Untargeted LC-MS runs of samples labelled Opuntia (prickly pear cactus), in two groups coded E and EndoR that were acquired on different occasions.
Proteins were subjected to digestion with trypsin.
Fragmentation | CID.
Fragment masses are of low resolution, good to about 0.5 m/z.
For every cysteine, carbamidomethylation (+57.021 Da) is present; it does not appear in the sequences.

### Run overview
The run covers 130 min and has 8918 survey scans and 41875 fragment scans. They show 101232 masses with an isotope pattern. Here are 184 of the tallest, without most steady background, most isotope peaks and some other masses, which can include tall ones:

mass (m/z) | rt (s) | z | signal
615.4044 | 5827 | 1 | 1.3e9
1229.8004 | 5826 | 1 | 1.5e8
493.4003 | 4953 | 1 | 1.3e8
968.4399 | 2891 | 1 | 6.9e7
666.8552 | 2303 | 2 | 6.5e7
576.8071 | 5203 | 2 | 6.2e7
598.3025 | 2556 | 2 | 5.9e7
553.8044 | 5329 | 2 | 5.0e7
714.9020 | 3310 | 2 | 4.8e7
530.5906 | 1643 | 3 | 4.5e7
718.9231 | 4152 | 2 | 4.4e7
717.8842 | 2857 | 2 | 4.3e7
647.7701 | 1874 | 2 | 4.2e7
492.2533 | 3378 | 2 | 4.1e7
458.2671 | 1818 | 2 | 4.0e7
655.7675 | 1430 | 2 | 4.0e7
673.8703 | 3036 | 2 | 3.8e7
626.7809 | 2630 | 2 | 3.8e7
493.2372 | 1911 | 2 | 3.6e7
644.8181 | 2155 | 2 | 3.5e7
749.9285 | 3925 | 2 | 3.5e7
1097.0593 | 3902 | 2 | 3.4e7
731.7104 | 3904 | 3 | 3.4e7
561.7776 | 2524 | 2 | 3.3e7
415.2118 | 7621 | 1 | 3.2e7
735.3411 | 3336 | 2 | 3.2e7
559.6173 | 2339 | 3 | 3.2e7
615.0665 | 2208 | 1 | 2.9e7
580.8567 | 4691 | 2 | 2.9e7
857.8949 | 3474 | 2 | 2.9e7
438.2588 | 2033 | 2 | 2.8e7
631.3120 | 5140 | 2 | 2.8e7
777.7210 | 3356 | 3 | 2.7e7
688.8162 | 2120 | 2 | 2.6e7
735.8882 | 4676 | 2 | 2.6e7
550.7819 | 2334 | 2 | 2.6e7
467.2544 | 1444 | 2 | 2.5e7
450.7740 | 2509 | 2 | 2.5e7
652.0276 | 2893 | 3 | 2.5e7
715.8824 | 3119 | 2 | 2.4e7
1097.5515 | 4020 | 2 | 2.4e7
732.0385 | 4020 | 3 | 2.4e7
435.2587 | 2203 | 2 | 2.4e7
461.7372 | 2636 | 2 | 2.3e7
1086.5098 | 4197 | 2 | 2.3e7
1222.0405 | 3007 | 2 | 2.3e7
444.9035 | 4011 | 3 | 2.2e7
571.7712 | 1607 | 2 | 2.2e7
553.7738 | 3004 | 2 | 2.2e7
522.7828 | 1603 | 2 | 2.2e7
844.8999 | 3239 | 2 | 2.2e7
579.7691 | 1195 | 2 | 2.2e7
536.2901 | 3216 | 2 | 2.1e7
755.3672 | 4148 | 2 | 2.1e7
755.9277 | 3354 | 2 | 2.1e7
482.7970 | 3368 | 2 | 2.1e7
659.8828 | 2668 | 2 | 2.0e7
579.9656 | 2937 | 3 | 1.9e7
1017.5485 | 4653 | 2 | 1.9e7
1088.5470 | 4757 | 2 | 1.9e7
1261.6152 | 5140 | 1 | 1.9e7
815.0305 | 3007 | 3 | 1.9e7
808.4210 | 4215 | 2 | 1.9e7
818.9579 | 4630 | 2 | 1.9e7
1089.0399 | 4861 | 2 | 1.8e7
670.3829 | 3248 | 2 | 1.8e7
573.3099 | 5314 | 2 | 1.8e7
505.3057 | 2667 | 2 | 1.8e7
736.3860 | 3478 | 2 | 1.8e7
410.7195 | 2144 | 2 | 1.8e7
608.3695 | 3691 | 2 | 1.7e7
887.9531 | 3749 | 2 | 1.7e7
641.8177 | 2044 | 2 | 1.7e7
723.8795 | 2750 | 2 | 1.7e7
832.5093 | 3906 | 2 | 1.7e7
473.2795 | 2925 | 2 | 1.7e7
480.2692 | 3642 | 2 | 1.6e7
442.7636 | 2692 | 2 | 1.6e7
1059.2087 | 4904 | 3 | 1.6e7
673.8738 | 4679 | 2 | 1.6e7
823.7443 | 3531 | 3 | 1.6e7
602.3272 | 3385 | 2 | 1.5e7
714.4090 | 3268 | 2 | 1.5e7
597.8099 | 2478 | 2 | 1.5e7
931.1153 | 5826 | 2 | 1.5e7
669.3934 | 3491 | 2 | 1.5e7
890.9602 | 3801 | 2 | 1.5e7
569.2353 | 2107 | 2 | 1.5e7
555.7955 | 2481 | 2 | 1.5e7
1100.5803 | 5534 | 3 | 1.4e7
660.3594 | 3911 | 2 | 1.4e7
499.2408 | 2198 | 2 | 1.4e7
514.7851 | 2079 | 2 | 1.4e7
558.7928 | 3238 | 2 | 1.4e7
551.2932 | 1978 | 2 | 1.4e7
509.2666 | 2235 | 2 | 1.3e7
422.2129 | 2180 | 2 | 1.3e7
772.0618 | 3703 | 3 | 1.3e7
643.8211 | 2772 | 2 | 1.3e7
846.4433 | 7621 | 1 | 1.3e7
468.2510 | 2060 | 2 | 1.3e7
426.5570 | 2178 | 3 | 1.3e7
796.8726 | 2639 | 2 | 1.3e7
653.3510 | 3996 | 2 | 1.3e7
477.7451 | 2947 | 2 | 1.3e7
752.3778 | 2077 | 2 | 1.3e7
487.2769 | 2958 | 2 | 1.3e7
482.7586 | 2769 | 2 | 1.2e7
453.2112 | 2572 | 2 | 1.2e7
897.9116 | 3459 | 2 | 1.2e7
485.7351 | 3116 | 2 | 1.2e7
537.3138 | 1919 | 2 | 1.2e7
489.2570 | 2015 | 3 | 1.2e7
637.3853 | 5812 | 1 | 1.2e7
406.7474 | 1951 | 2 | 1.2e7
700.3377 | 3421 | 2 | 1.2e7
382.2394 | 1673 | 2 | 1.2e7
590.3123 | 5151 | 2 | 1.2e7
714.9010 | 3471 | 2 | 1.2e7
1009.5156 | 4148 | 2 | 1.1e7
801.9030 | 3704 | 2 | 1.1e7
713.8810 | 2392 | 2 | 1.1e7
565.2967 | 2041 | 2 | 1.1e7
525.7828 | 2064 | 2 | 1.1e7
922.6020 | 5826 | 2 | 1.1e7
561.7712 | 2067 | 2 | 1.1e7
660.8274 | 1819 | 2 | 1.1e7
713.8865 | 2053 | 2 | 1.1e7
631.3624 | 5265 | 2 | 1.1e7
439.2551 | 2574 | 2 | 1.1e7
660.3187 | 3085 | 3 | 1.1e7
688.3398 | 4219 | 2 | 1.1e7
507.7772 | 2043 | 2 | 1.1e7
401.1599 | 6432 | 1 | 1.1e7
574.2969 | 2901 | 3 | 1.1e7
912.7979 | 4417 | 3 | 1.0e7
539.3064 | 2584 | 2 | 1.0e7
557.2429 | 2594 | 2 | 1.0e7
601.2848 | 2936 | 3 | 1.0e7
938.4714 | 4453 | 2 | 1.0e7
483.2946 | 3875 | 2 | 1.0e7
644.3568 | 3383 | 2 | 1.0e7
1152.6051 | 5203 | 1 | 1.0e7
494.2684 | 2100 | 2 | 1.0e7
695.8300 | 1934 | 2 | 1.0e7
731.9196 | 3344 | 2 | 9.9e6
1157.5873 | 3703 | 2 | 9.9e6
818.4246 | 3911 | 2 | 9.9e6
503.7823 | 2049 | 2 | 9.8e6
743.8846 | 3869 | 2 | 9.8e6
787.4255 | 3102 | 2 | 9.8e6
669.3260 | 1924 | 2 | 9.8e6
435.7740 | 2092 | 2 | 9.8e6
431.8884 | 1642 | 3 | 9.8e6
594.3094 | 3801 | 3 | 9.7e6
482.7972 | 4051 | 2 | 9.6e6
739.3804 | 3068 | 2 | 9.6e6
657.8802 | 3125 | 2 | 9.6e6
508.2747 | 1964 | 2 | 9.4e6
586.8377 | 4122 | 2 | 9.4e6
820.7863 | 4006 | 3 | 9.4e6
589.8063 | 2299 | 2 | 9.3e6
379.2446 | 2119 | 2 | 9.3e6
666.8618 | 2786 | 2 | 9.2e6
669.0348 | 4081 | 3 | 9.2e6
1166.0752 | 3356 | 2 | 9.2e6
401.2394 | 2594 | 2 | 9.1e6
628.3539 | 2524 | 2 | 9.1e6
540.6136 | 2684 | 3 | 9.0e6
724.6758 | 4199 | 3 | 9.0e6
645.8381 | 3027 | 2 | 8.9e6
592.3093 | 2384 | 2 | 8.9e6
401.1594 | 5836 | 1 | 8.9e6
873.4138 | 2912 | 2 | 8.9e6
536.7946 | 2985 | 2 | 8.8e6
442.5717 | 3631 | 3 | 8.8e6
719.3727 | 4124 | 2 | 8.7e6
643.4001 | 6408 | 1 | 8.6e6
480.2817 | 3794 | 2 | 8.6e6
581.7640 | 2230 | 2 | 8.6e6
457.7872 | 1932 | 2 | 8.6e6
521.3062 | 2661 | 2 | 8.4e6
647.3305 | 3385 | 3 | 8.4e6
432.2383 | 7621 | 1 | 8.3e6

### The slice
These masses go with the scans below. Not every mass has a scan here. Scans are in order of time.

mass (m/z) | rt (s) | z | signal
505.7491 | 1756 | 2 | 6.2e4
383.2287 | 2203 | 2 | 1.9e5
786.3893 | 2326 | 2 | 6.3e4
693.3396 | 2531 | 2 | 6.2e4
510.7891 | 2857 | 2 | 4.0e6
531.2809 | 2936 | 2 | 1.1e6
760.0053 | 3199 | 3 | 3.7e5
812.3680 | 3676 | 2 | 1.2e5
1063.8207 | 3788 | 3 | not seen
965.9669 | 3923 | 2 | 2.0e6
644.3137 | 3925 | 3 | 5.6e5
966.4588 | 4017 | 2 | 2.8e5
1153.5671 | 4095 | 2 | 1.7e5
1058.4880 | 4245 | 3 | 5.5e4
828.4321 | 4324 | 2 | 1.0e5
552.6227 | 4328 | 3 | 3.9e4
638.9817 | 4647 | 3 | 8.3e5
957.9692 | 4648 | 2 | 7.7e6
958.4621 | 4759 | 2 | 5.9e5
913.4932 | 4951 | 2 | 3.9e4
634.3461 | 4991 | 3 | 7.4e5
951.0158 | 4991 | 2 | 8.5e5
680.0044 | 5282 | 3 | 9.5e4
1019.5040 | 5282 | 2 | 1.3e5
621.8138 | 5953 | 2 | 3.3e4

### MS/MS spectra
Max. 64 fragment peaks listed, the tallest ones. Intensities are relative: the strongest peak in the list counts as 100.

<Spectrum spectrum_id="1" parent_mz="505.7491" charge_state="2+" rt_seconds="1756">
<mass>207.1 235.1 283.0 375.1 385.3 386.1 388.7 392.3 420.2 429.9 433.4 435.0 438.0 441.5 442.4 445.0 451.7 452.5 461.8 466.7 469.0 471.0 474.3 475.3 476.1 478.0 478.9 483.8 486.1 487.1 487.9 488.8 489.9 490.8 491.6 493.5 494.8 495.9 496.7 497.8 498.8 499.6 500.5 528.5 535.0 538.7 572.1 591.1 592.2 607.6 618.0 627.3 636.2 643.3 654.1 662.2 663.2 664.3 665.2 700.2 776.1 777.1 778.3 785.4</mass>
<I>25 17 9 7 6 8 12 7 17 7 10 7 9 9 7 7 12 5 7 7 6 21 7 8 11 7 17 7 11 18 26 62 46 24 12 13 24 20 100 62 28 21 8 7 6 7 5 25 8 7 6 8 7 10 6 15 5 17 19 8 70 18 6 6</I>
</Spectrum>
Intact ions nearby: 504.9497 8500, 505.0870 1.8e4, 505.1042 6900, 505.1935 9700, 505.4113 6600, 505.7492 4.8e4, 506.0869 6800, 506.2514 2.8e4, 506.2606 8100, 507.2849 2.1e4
Leading candidate: SFNADTSIR, probability 85%
Assigned peaks: 496.7 p-H2O²⁺, 776.1 y7, 591.1 y5, 207.1 a2, 777.1 y7 M+1, 420.2 b4, 235.1 b2, 662.2 y6, 388.7 y7²⁺, 476.1 y4, 592.2 y5 M+1, 375.1 y3, 636.2 b6, 618.0 b6-H2O, 535.0 b5, 663.2 y6 M+1

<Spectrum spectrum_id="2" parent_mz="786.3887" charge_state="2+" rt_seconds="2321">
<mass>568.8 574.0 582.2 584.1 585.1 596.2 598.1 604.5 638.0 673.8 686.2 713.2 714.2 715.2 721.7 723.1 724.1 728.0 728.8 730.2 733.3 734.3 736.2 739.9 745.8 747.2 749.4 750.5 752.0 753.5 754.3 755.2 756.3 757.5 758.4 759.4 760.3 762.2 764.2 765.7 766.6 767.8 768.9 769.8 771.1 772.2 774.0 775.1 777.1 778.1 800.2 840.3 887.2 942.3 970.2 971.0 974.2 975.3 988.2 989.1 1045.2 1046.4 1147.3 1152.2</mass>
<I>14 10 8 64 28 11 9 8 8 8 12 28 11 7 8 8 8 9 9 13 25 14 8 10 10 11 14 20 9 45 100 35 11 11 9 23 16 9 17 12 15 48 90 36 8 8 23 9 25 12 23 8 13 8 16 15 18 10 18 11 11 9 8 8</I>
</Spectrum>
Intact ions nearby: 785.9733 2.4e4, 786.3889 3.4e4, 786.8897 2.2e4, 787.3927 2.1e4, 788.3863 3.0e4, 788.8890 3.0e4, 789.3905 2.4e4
Leading candidate: ISYYASSSEPAQIR, probability 99%
Assigned peaks: 584.1 y5, 585.1 y5 M+1, 713.2 y6, 777.1 p-H2O²⁺, 800.2 y7, 988.2 b9, 974.2 y9, 970.2 b9-H2O, 887.2 y8, 686.2 y12²⁺, 1045.2 y10, 989.1 b9 M+1, 714.2 y6 M+1, 975.3 y9 M+1, 598.1 b5, 772.2 b7, 604.5 y11²⁺

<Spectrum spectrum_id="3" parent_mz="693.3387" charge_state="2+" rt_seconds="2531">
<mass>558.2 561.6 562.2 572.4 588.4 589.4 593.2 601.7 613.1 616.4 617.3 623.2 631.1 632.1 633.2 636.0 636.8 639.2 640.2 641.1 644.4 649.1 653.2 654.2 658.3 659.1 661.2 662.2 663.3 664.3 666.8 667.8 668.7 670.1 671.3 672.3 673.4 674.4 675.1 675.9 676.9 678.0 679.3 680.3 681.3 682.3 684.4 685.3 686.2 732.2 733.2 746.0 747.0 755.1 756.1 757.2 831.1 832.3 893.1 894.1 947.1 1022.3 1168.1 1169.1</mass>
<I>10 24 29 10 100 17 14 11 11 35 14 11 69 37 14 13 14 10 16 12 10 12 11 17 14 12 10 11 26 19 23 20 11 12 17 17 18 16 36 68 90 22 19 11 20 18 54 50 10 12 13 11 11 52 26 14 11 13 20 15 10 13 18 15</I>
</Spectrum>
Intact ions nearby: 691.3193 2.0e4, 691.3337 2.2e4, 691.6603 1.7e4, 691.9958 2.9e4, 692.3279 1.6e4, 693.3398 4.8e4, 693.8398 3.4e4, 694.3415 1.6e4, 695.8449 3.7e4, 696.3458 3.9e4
Leading candidate: PGPLQFDGPGSDAK, probability 45%
Assigned peaks: 631.1 y7, 684.4 p-H2O²⁺, 755.1 b7, 632.1 y7 M+1, 616.4 y12²⁺, 756.1 b7 M+1, 893.1 y9, 640.2 b6, 894.1 y9 M+1, 746.0 y8, 623.2 b6-NH3

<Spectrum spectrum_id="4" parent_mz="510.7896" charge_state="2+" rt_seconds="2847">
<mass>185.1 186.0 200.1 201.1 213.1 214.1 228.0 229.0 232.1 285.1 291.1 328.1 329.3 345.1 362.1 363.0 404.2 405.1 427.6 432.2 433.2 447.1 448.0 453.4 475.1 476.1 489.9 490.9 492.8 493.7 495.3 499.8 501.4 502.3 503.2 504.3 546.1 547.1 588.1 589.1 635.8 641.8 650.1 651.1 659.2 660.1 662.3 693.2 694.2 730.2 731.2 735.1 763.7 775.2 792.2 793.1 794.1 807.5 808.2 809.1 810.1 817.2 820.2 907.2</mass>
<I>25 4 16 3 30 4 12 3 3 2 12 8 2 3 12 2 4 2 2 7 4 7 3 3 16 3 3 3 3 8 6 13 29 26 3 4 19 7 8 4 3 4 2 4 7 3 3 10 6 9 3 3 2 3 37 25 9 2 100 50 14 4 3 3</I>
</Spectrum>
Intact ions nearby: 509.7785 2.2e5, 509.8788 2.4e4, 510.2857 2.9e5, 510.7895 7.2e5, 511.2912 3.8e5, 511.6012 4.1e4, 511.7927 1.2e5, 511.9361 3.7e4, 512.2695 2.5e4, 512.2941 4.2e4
Leading candidate: LVDFALASGK, probability 99%
Assigned peaks: 808.2 y8, 809.1 y8 M+1, 213.1 b2, 185.1 a2, 546.1 y6 or b5, 475.1 b4 or y5, 362.1 y4, 291.1 y3, 693.2 y7, 730.2 b7, 328.1 b3, 447.1 a4, 659.2 b6, 817.2 b8, 660.1 b6 M+1, 345.1 y4-NH3, 731.2 b7 M+1, 907.2 y9, 363.0 y4 M+1

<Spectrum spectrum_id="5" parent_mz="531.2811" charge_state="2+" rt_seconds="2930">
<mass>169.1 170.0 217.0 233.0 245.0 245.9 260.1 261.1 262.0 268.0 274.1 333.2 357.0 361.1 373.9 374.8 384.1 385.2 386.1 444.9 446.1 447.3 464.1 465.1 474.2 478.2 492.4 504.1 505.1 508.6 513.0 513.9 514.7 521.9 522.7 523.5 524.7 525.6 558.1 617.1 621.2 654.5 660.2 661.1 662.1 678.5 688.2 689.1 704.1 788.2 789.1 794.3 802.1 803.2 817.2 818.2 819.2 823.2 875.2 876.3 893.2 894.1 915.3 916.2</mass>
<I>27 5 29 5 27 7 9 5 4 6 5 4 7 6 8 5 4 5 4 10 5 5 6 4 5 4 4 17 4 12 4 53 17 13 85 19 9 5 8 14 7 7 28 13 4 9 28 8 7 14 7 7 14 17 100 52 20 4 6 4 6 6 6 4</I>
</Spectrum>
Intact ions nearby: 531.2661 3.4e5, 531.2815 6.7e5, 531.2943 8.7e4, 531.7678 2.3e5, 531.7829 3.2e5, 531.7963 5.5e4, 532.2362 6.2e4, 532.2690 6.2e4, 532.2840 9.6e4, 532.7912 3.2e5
Leading candidate: LMEAIEDLK, probability 99%
Assigned peaks: 817.2 y7, 818.2 y7 M+1, 217.0 a2, 688.2 y6, 245.0 b2, 504.1 y4, 802.1 b7, 617.1 y5, 521.9 p-H2O²⁺, 444.9 b4, 260.1 y2, 373.9 b3, 558.1 b5, 689.1 y6 M+1, 915.3 b8, 916.2 b8 M+1, 505.1 y4 M+1

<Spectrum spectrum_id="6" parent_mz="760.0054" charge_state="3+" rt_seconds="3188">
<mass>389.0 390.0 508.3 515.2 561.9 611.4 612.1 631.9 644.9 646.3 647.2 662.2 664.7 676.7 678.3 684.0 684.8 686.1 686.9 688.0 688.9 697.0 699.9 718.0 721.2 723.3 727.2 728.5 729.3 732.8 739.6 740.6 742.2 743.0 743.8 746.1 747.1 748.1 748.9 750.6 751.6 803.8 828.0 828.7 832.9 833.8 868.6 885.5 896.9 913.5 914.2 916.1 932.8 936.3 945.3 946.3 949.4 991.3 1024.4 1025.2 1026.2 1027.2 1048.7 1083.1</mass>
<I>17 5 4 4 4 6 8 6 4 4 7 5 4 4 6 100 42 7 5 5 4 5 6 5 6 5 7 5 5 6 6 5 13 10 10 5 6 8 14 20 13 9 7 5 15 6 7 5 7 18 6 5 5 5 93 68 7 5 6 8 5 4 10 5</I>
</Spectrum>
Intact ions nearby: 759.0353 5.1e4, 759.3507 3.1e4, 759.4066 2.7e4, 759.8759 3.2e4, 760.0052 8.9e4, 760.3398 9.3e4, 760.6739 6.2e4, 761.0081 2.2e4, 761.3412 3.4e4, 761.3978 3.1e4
Leading candidate: LDCPGASDAQIWYDHCTIR, probability 80%
Assigned peaks: 684.0 y17³⁺, 945.3 y16²⁺ or b16²⁺, 389.0 y3 or b3, 832.9 y13²⁺, 686.1 y5, 896.9 y15²⁺

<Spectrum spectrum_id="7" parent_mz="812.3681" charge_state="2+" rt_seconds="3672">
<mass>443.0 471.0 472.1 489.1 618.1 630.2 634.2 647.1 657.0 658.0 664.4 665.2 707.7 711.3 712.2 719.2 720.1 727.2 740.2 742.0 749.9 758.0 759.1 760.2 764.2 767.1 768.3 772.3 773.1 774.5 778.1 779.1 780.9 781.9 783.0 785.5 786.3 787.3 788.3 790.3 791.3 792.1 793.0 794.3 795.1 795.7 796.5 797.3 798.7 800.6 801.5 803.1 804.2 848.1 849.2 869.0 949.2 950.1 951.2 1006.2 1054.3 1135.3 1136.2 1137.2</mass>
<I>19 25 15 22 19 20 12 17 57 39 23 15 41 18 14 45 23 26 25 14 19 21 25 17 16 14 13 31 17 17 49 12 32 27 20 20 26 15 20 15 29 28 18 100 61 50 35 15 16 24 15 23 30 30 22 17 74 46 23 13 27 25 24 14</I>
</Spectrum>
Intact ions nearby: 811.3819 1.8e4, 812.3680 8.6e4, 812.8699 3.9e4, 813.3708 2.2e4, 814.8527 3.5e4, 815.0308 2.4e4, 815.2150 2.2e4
Leading candidate: EPDFWTETENSIR, probability 99%
Assigned peaks: 949.2 y8, 657.0 b5-H2O, 950.1 y8 M+1, 719.2 y6, 848.1 y7, 1135.3 y9 or b9, 471.0 b4-H2O, 720.1 y6 M+1, 803.1 p-H2O²⁺, 489.1 y4, 758.0 b6-H2O, 618.1 y5, 647.1 a5, 1006.2 b8

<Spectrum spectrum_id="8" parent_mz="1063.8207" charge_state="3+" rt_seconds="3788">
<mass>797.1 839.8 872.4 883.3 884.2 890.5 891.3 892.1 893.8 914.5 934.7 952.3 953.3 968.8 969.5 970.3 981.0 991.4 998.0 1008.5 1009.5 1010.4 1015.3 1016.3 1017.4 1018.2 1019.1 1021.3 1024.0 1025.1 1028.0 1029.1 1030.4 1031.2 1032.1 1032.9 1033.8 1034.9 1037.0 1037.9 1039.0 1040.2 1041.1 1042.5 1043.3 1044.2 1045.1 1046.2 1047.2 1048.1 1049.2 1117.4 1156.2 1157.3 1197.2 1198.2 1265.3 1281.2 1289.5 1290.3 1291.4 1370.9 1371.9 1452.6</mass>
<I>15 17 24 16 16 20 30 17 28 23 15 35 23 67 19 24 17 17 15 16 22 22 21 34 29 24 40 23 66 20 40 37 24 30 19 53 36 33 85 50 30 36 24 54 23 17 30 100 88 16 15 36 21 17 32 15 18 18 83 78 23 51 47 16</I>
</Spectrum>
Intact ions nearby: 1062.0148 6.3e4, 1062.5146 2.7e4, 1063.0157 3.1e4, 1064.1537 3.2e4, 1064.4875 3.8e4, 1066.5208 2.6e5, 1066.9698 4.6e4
Leading candidate: EGVYYGQCSEICGTNHAFM[Oxidation]PIVVEAVSR, probability 80%
Assigned peaks: 1289.5 y23²⁺, 1117.4 y20²⁺, 952.3 y17²⁺, 1197.2 y21²⁺, 872.4 y8 or y16²⁺, 969.5 y9, 1452.6 y25²⁺

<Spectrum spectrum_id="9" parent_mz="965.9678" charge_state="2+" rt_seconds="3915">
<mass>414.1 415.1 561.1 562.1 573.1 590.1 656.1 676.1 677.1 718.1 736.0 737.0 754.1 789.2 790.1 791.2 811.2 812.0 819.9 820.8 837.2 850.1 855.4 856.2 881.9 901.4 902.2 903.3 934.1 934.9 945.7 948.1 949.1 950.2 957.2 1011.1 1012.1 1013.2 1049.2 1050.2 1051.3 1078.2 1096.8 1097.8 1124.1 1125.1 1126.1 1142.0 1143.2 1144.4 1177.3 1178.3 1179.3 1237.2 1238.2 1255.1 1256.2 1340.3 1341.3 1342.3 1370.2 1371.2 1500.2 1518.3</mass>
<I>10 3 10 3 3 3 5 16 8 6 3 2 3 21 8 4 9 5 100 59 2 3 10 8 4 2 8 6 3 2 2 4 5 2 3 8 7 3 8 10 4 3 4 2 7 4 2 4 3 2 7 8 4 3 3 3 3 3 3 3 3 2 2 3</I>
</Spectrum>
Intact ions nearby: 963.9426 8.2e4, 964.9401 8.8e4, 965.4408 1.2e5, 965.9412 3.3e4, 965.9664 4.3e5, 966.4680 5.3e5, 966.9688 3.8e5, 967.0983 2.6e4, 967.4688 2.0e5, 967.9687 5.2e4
Leading candidate: EYPNSYQFIIDM[Oxidation]PGLK, probability 99%
Assigned peaks: 819.9 y14²⁺, 789.2 y7, 676.1 y6, 414.1 y4, 561.1 y5, 811.2 y14-H2O²⁺ or y14-NH3²⁺, 902.2 y8, 790.1 y7 M+1, 1011.1 b8-H2O, 677.1 y6 M+1, 1049.2 y9, 1177.3 y10, 903.3 y8 M+1, 881.9 b7, 736.0 b6-H2O, 1370.2 b11, 562.1 y5 M+1, 415.1 y4 M+1, 754.1 b6, 573.1 b5-H2O, 1371.2 b11 M+1, 901.4 y15²⁺

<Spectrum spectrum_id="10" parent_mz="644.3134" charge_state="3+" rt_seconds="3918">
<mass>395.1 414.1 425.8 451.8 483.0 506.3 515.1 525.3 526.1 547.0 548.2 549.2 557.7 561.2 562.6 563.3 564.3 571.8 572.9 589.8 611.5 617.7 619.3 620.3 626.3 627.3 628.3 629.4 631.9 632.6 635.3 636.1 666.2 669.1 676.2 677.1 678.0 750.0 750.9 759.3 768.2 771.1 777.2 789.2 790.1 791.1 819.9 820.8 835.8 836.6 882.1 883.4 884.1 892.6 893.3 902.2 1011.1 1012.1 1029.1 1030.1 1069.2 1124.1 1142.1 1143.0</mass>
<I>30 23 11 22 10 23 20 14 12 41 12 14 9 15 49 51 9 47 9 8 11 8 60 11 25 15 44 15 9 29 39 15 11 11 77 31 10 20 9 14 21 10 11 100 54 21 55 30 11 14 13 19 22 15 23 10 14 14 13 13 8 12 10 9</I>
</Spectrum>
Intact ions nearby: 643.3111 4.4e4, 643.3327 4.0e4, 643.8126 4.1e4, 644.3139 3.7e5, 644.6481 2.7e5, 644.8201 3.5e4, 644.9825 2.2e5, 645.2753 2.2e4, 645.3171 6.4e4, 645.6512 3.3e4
Same neutral mass as scan 9, at another charge and at about the same time. The peaks in common include that scan's y4, y5, y6, y7, y8 and y14²⁺.
Leading candidate: EYPNSYQFIIDM[Oxidation]PGLK, probability 99%
Assigned peaks: 789.2 y7, 676.2 y6, 619.3 b10-H2O²⁺, 819.9 y14²⁺, 790.1 y7 M+1, 562.6 b9-H2O²⁺, 571.8 b9²⁺, 628.3 b10²⁺, 677.1 y6 M+1, 414.1 y4, 451.8 y8²⁺, 515.1 b8²⁺, 561.2 y5, 759.3 b12²⁺, 525.3 y9²⁺, 902.2 y8

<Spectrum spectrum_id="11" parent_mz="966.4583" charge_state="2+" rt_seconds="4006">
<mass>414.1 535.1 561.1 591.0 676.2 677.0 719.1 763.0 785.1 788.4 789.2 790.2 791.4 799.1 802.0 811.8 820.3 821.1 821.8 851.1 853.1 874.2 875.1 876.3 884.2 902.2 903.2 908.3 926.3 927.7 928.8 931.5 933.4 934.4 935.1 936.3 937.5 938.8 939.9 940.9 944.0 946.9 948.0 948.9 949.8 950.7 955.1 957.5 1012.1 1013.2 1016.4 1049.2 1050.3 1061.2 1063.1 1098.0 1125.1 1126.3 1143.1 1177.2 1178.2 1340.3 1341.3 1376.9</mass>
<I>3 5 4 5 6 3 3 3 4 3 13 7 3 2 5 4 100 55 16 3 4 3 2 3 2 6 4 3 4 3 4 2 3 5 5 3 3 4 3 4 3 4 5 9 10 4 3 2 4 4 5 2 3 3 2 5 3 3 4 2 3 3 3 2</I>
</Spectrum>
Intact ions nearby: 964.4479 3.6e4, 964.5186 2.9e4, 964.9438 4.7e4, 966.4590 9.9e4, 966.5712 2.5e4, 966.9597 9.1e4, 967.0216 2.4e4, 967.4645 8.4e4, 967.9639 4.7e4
Compared with scan 9, this peptide measures about 0.98 Da heavier. Shared peaks include that scan's y4, y5, y6, y7 and y14²⁺.
Leading candidate: EYPN[Deamidated]SYQFIIDM[Oxidation]PGLK, probability 55%; else EYPNSYQ[Deamidated]FIIDM[Oxidation]PGLK, probability 40%
Assigned peaks under the best match: 820.3 y14²⁺, 789.2 y7, 790.2 y7 M+1, 676.2 y6, 561.1 y5, 1012.1 b8-H2O, 414.1 y4, 677.0 y6 M+1, 884.2 y8-H2O

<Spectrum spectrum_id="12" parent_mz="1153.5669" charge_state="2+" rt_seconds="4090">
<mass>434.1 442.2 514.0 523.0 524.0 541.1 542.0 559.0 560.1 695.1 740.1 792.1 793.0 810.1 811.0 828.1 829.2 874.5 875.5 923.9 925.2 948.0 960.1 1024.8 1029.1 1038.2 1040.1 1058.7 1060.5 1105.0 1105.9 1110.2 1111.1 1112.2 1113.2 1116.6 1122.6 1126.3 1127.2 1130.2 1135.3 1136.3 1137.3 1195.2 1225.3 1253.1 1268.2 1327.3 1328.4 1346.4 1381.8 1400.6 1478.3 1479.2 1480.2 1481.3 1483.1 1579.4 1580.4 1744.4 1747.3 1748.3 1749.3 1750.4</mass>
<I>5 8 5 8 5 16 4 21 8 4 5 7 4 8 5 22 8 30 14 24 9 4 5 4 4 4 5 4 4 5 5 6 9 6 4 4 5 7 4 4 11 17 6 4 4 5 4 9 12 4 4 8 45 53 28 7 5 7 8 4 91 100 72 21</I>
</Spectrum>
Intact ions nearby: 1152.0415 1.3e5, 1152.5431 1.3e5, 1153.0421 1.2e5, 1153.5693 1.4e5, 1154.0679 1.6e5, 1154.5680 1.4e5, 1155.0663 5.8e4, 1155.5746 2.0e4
Leading candidate: STAAEVPATPEVDNTFIETWK, probability 85%
Assigned peaks: 1478.3 y12, 874.5 y15²⁺, 923.9 y16²⁺, 828.1 b9, 559.0 b6, 1136.3 y9-NH3, 541.1 b6-H2O, 1135.3 b12-H2O or y9-H2O, 925.2 b10, 810.1 b9-H2O, 560.1 b6 M+1, 829.2 b9 M+1, 1137.3 y9-NH3 M+1, 811.0 b9-H2O M+1, 434.1 y3, 1268.2 b13, 1038.2 y8, 542.0 b6-H2O M+1

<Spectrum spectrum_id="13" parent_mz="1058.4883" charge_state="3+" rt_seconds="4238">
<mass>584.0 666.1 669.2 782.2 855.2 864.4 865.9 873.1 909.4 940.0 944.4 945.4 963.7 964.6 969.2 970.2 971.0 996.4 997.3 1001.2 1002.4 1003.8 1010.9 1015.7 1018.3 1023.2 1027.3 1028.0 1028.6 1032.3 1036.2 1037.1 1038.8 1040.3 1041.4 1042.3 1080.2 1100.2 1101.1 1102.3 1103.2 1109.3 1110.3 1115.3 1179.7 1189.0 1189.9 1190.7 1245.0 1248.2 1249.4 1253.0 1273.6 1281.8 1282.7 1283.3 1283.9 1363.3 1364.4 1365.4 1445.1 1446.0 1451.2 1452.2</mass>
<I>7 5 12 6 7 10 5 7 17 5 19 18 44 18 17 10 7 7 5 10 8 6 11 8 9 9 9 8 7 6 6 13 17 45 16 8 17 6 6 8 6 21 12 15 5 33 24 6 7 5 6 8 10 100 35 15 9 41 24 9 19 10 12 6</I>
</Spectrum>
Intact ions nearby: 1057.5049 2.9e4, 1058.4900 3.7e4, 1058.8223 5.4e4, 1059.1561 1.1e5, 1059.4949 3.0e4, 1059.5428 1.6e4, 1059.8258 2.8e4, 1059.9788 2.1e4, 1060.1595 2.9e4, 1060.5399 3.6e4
Leading candidate: EGVYYGQCSEICGTNHAFMPIVVEAVSR, probability 90%
Assigned peaks: 1281.8 y23²⁺, 963.7 y25³⁺ or b17²⁺, 1363.3 y24²⁺, 1189.0 y21²⁺, 1109.3 y20²⁺, 1445.1 y25²⁺, 944.4 y17²⁺, 909.4 y24³⁺, 669.2 b6, 864.4 y16²⁺, 1001.2 y18²⁺, 1015.7 y27³⁺, 1253.0 y22²⁺, 1028.6 b18-H2O²⁺, 1100.2 y20-H2O²⁺

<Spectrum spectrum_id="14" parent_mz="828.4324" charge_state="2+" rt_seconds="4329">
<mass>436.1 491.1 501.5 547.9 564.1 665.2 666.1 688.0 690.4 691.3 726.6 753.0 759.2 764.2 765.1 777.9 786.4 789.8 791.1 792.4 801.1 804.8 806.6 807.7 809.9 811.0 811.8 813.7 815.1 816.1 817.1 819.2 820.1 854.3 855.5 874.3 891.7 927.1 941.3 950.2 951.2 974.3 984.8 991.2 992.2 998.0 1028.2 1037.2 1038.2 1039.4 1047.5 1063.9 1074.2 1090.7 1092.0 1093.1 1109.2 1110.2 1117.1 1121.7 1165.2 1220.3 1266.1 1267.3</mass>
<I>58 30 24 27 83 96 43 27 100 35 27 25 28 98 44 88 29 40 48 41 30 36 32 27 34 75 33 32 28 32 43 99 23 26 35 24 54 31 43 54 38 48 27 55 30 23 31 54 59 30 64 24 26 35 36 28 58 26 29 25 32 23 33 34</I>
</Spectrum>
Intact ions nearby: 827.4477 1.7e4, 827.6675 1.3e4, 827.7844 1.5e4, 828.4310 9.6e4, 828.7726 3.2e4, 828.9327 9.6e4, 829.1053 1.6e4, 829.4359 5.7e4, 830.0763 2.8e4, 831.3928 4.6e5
Leading candidate: YILTGASWVTGAFNR, probability 99%
Assigned peaks: 690.4 y13²⁺, 819.2 p-H2O²⁺, 764.2 y7, 665.2 y6, 564.1 y5, 436.1 y3, 1037.2 y9, 950.2 y8, 765.1 y7 M+1, 666.1 y6 M+1, 951.2 y8 M+1, 491.1 b4, 874.3 b8-H2O, 1220.3 b12

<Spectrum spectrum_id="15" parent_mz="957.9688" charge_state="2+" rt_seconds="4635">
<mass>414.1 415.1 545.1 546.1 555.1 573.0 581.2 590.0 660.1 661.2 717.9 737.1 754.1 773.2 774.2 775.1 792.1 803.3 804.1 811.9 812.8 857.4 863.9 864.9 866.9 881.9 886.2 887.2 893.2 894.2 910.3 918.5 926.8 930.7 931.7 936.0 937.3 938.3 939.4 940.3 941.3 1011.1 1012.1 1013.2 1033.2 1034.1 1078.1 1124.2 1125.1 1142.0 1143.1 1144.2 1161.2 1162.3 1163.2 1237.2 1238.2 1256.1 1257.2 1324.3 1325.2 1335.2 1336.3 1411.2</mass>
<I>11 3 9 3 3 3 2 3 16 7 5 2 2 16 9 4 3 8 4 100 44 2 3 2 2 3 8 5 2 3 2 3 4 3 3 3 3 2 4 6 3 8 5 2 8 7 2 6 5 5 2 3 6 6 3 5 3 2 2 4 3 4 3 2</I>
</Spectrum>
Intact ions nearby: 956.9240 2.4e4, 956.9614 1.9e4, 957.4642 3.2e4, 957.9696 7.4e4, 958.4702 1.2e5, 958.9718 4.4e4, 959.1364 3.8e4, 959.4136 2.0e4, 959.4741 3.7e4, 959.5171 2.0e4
Against scan 10, the neutral mass is about 16.00 Da lighter. The peaks in common include that scan's y4. Shifted by that mass, divided by the ion's charge: scan 10's y5 to 545.1, y6 to 660.1, y7 to 773.2, y8 to 886.2, y14²⁺ to 811.9.
Leading candidate: EYPNSYQFIIDMPGLK, probability 99%
Assigned peaks: 811.9 y14²⁺, 660.1 y6, 773.2 y7, 414.1 y4, 545.1 y5, 774.2 y7 M+1, 1011.1 b8-H2O, 803.3 y14-H2O²⁺ or y14-NH3²⁺, 886.2 y8, 661.2 y6 M+1, 1124.2 b9-H2O, 887.2 y8 M+1, 546.1 y5 M+1, 573.0 b5-H2O, 415.1 y4 M+1, 754.1 b6, 737.1 b6-NH3

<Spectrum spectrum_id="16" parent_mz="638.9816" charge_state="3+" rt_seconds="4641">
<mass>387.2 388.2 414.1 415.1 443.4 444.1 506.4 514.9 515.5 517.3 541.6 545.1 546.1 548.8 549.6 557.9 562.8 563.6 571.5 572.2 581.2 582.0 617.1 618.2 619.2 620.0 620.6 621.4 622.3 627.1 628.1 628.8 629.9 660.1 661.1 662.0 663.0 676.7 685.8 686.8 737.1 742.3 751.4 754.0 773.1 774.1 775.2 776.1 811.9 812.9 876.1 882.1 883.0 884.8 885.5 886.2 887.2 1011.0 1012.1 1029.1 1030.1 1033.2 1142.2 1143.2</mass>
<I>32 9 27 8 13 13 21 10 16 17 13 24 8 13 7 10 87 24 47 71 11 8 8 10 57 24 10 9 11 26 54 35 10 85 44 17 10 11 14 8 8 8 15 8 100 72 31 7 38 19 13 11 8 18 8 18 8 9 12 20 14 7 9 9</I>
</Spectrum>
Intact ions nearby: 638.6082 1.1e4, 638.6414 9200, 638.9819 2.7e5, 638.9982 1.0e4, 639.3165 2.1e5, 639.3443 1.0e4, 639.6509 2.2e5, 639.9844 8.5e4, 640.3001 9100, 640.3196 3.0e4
Same neutral mass as scan 15, at another charge and at about the same time. The peaks in common include that scan's b6, y4, y5, y6, y7, y8 and y14²⁺.
Leading candidate: EYPNSYQFIIDMPGLK, probability 99%
Assigned peaks: 773.1 y7, 562.8 b9-H2O²⁺, 660.1 y6, 619.2 b10-H2O²⁺, 628.1 b10²⁺, 571.5 b9²⁺, 661.1 y6 M+1, 811.9 y14²⁺, 387.2 y7²⁺, 414.1 y4, 545.1 y5, 1029.1 b8, 886.2 y8, 517.3 y9²⁺, 751.4 b12²⁺, 685.8 b11²⁺, 1030.1 b8 M+1, 443.4 y8²⁺, 581.2 y10²⁺, 882.1 b7, 676.7 b11-H2O²⁺, 514.9 b8²⁺, 1142.2 b9, 415.1 y4 M+1, 742.3 b12-H2O²⁺, 887.2 y8 M+1, 546.1 y5 M+1, 737.1 b6-NH3, 754.0 b6, 1033.2 y9

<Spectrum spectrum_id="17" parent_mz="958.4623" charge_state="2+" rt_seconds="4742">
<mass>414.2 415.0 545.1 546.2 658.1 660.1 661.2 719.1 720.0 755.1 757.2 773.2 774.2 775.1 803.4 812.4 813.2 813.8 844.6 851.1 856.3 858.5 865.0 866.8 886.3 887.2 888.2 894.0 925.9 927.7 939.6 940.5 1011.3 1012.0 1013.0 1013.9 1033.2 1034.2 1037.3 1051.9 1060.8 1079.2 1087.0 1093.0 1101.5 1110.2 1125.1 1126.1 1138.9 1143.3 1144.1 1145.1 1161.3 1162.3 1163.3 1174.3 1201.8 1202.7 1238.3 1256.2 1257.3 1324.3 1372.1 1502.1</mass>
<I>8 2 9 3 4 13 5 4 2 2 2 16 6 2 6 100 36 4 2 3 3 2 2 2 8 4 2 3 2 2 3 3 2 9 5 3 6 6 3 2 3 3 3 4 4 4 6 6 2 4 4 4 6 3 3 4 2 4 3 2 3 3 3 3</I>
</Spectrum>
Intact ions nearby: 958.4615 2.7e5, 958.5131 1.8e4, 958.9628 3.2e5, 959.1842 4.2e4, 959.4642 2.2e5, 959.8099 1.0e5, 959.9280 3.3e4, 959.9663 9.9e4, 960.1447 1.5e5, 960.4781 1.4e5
Relative to scan 15, this peptide measures about 0.99 Da heavier. Shared peaks include that scan's y4, y5, y6, y7 and y8.
Leading candidate: EYPN[Deamidated]SYQFIIDMPGLK, probability 95%
Assigned peaks: 812.4 y14²⁺, 773.2 y7, 660.1 y6, 545.1 y5, 1012.0 b8-H2O, 414.2 y4, 886.3 y8, 1033.2 y9, 774.2 y7 M+1, 1161.3 y10, 1013.0 b8-H2O M+1, 661.2 y6 M+1, 1143.3 b9, 1144.1 b9 M+1, 887.2 y8 M+1, 1162.3 y10 M+1, 546.2 y5 M+1, 415.0 y4 M+1, 755.1 b6, 865.0 b7-H2O

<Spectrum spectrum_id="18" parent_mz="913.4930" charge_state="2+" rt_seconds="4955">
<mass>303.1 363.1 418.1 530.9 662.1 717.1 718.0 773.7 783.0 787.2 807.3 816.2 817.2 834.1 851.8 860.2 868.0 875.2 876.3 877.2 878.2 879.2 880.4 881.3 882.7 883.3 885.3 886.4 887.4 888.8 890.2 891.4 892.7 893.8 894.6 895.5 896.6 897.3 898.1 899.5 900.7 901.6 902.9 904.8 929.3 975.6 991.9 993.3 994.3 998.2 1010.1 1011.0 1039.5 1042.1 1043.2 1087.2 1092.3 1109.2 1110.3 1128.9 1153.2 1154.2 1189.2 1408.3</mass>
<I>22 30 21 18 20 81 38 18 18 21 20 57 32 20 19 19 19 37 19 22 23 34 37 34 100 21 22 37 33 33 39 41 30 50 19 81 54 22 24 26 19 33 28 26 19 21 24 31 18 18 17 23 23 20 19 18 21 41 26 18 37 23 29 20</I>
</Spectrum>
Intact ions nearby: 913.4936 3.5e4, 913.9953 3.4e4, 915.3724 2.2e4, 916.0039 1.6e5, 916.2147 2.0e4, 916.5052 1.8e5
Leading candidate: QIWNLELLVDAIDQR, probability 99%
Assigned peaks: 717.1 y6, 816.2 y7, 1109.2 b9, 718.0 y6 M+1, 817.2 y7 M+1, 1110.3 b9 M+1, 303.1 y2, 897.3 b7, 418.1 y3, 1092.3 b9-NH3, 929.3 y8, 530.9 y4

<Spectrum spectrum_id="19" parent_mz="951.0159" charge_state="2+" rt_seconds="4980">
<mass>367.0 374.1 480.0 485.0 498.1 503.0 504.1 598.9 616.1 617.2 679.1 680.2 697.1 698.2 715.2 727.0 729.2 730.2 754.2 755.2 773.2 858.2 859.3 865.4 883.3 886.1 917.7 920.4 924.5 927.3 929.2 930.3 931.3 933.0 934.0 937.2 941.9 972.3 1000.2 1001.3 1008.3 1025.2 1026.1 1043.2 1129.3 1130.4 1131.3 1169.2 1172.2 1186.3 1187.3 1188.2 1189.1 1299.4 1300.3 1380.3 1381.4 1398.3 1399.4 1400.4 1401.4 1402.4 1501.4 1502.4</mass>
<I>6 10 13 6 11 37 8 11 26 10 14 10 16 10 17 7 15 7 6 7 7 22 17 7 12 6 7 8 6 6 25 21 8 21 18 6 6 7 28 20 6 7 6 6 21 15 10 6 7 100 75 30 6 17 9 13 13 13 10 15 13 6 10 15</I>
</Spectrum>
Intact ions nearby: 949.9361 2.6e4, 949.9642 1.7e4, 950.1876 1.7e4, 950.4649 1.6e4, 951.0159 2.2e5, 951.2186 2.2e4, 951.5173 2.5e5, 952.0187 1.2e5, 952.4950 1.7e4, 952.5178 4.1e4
Leading candidate: AQSITTIGEAAELIENLK, probability 99%
Assigned peaks: 1186.3 y11, 1187.3 y11 M+1, 503.0 y4, 1000.2 y9, 616.1 y5, 929.2 y8, 858.2 y7, 1129.3 y10, 1001.3 y9 M+1, 1299.4 y12, 715.2 b7, 697.1 b7-H2O, 729.2 y6, 1130.4 y10 M+1, 1400.4 y13, 1401.4 y13 M+1, 1398.3 b14, 1381.4 b14-NH3, 1380.3 b14-H2O, 883.3 b9-H2O, 1399.4 b14 M+1, 1501.4 y14, 374.1 y3, 617.2 y5 M+1, 1300.3 y12 M+1, 504.1 y4 M+1, 755.2 b8-NH3, 730.2 y6 M+1, 1172.2 b12, 972.3 b10, 1025.2 b11-H2O, 1043.2 b11, 941.9 p-H2O²⁺, 1169.2 y11-NH3, 754.2 b8-H2O, 485.0 y4-H2O

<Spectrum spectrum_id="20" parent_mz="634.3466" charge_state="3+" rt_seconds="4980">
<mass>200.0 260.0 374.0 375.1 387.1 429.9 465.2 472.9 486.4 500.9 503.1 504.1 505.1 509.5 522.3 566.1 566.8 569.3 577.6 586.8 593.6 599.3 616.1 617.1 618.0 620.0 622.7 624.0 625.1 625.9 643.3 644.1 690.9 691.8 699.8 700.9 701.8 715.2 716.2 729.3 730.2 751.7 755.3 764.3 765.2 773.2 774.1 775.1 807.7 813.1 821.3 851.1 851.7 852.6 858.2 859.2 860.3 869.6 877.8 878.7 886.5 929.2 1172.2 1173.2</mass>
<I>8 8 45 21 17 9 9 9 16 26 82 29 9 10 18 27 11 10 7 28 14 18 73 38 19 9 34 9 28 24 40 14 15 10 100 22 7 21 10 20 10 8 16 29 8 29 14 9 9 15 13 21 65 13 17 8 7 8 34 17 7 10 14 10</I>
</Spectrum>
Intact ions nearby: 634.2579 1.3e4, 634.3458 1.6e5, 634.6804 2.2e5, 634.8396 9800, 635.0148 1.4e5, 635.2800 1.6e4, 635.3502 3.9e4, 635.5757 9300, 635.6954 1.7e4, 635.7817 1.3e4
The same neutral mass as scan 19, in a different charge state and at about the same time. Recurring here: scan 19's b7, y3, y4, y5, y6 and y7.
Leading candidate: AQSITTIGEAAELIENLK, probability 99%
Assigned peaks: 699.8 b14²⁺, 503.1 y4, 616.1 y5, 851.7 y16²⁺, 374.0 y3, 643.3 b13²⁺, 617.1 y5 M+1, 877.8 b17²⁺, 764.3 b15²⁺, 504.1 y4 M+1, 586.8 b12²⁺, 500.9 y9²⁺, 715.2 b7, 729.3 y6, 522.3 b11²⁺, 858.2 y7, 755.3 b15-H2O²⁺ or b8-NH3, 690.9 b14-H2O²⁺, 593.6 y11²⁺, 821.3 b16²⁺, 730.2 y6 M+1, 716.2 b7 M+1, 465.2 y8²⁺, 807.7 y15²⁺, 260.0 y2, 751.7 y14²⁺, 859.2 y7 M+1, 200.0 b2, 577.6 b12-H2O²⁺

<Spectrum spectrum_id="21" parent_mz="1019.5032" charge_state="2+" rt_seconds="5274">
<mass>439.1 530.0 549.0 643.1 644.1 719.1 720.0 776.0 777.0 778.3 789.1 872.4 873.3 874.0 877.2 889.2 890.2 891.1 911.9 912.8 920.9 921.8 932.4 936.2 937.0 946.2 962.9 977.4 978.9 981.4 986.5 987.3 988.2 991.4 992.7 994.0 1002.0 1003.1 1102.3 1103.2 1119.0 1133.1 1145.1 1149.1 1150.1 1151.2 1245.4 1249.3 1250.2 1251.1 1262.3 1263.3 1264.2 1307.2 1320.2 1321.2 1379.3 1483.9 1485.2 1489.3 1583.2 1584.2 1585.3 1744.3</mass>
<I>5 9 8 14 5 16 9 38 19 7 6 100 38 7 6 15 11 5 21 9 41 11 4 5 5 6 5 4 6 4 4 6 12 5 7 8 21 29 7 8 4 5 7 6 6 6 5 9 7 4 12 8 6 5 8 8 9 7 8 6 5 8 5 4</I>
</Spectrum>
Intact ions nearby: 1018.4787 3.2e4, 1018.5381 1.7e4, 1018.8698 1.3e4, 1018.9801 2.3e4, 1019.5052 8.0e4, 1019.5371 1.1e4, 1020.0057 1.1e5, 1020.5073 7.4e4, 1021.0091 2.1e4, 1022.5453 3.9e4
Leading candidate: FFPYYAFNVLGGLDTEGK, probability 99%
Assigned peaks: 872.4 y16²⁺, 776.0 y8, 777.0 y8 M+1, 719.1 y7, 889.2 y9, 1262.3 b10, 988.2 y10, 890.2 y9 M+1, 1249.3 y12, 720.0 y7 M+1, 549.0 y5, 1263.3 b10 M+1, 1250.2 y12 M+1, 1102.3 y11, 1149.1 b9, 789.1 b6, 1245.4 b10-NH3, 936.2 b7

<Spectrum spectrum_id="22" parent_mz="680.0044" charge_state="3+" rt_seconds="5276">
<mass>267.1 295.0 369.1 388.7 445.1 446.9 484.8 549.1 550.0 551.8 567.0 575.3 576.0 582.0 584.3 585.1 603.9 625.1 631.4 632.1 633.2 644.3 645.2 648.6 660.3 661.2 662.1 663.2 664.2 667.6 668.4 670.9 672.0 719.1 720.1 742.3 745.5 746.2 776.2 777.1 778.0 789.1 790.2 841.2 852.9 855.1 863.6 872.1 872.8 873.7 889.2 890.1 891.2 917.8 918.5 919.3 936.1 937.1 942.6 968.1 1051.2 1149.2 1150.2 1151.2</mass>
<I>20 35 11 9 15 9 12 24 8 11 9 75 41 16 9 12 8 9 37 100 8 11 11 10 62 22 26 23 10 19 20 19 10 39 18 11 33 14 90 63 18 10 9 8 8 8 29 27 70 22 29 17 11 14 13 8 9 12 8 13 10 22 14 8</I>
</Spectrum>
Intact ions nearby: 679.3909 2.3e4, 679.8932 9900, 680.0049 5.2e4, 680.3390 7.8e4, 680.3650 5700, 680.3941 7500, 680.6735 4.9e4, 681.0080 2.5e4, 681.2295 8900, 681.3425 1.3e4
Same neutral mass as scan 21, in a different charge state and at about the same time. The peaks in common include scan 21's b6, y5, y7, y8, y9 and y16²⁺.
Leading candidate: FFPYYAFNVLGGLDTEGK, probability 99%
Assigned peaks: 632.1 b10²⁺, 776.2 y8, 575.3 b9²⁺, 872.8 y16²⁺, 660.3 b11²⁺, 719.1 y7, 295.0 b2, 745.5 b13²⁺, 889.2 y9, 662.1 y6, 549.1 y5, 720.1 y7 M+1, 890.1 y9 M+1, 445.1 y9²⁺, 917.8 b16²⁺, 551.8 y11²⁺, 742.3 y14²⁺, 789.1 b6, 625.1 y12²⁺, 388.7 y8²⁺, 550.0 y5 M+1

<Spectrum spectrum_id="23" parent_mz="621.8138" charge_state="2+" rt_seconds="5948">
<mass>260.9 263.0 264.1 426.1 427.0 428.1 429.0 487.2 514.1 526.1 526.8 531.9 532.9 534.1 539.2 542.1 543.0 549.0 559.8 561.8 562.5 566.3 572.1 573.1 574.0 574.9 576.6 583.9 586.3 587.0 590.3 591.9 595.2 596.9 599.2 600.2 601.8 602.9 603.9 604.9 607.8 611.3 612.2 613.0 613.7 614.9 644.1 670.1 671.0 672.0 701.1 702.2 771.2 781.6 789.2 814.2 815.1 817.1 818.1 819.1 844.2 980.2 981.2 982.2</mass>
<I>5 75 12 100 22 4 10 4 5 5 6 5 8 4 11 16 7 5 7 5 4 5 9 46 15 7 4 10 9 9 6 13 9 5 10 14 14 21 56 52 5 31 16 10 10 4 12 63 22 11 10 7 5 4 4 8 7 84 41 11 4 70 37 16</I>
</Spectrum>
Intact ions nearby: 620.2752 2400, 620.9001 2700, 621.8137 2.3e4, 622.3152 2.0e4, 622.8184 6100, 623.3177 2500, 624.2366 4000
Leading candidate: WIELGAFYPF, probability 98%
Assigned peaks: 426.1 y3, 817.1 b7, 263.0 y2, 980.2 b8, 670.1 b6, 573.1 y4, 818.1 b7 M+1, 981.2 b8 M+1, 671.0 b6 M+1, 427.0 y3 M+1, 542.1 b4, 574.0 y4 M+1, 644.1 y5, 429.0 b3, 701.1 y6, 599.2 b5, 814.2 y7, 543.0 b4 M+1, 514.1 a4, 789.2 a7

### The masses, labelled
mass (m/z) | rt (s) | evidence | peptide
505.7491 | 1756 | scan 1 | SFNADTSIR
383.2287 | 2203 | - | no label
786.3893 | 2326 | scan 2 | ISYYASSSEPAQIR
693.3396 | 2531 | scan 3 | PGPLQFDGPGSDAK (only a guess)
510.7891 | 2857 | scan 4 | LVDFALASGK
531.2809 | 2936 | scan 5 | LMEAIEDLK
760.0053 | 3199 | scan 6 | LDCPGASDAQIWYDHCTIR (uncertain)
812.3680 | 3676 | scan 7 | EPDFWTETENSIR
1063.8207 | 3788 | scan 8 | EGVYYGQCSEICGTNHAFM[Oxidation]PIVVEAVSR (uncertain)
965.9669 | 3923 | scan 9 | EYPNSYQFIIDM[Oxidation]PGLK
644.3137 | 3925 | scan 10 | EYPNSYQFIIDM[Oxidation]PGLK
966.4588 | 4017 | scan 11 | EYPN[Deamidated]SYQFIIDM[Oxidation]PGLK (site uncertain)
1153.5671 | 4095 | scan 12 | STAAEVPATPEVDNTFIETWK
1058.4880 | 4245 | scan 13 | EGVYYGQCSEICGTNHAFMPIVVEAVSR
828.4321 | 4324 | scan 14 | YILTGASWVTGAFNR
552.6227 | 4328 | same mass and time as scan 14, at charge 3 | YILTGASWVTGAFNR
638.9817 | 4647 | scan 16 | EYPNSYQFIIDMPGLK
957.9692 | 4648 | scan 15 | EYPNSYQFIIDMPGLK
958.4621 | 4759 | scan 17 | EYPN[Deamidated]SYQFIIDMPGLK
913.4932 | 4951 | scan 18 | QIWNLELLVDAIDQR
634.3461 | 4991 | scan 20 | AQSITTIGEAAELIENLK
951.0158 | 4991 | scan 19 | AQSITTIGEAAELIENLK
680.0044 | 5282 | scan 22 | FFPYYAFNVLGGLDTEGK
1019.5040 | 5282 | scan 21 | FFPYYAFNVLGGLDTEGK
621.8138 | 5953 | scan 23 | WIELGAFYPF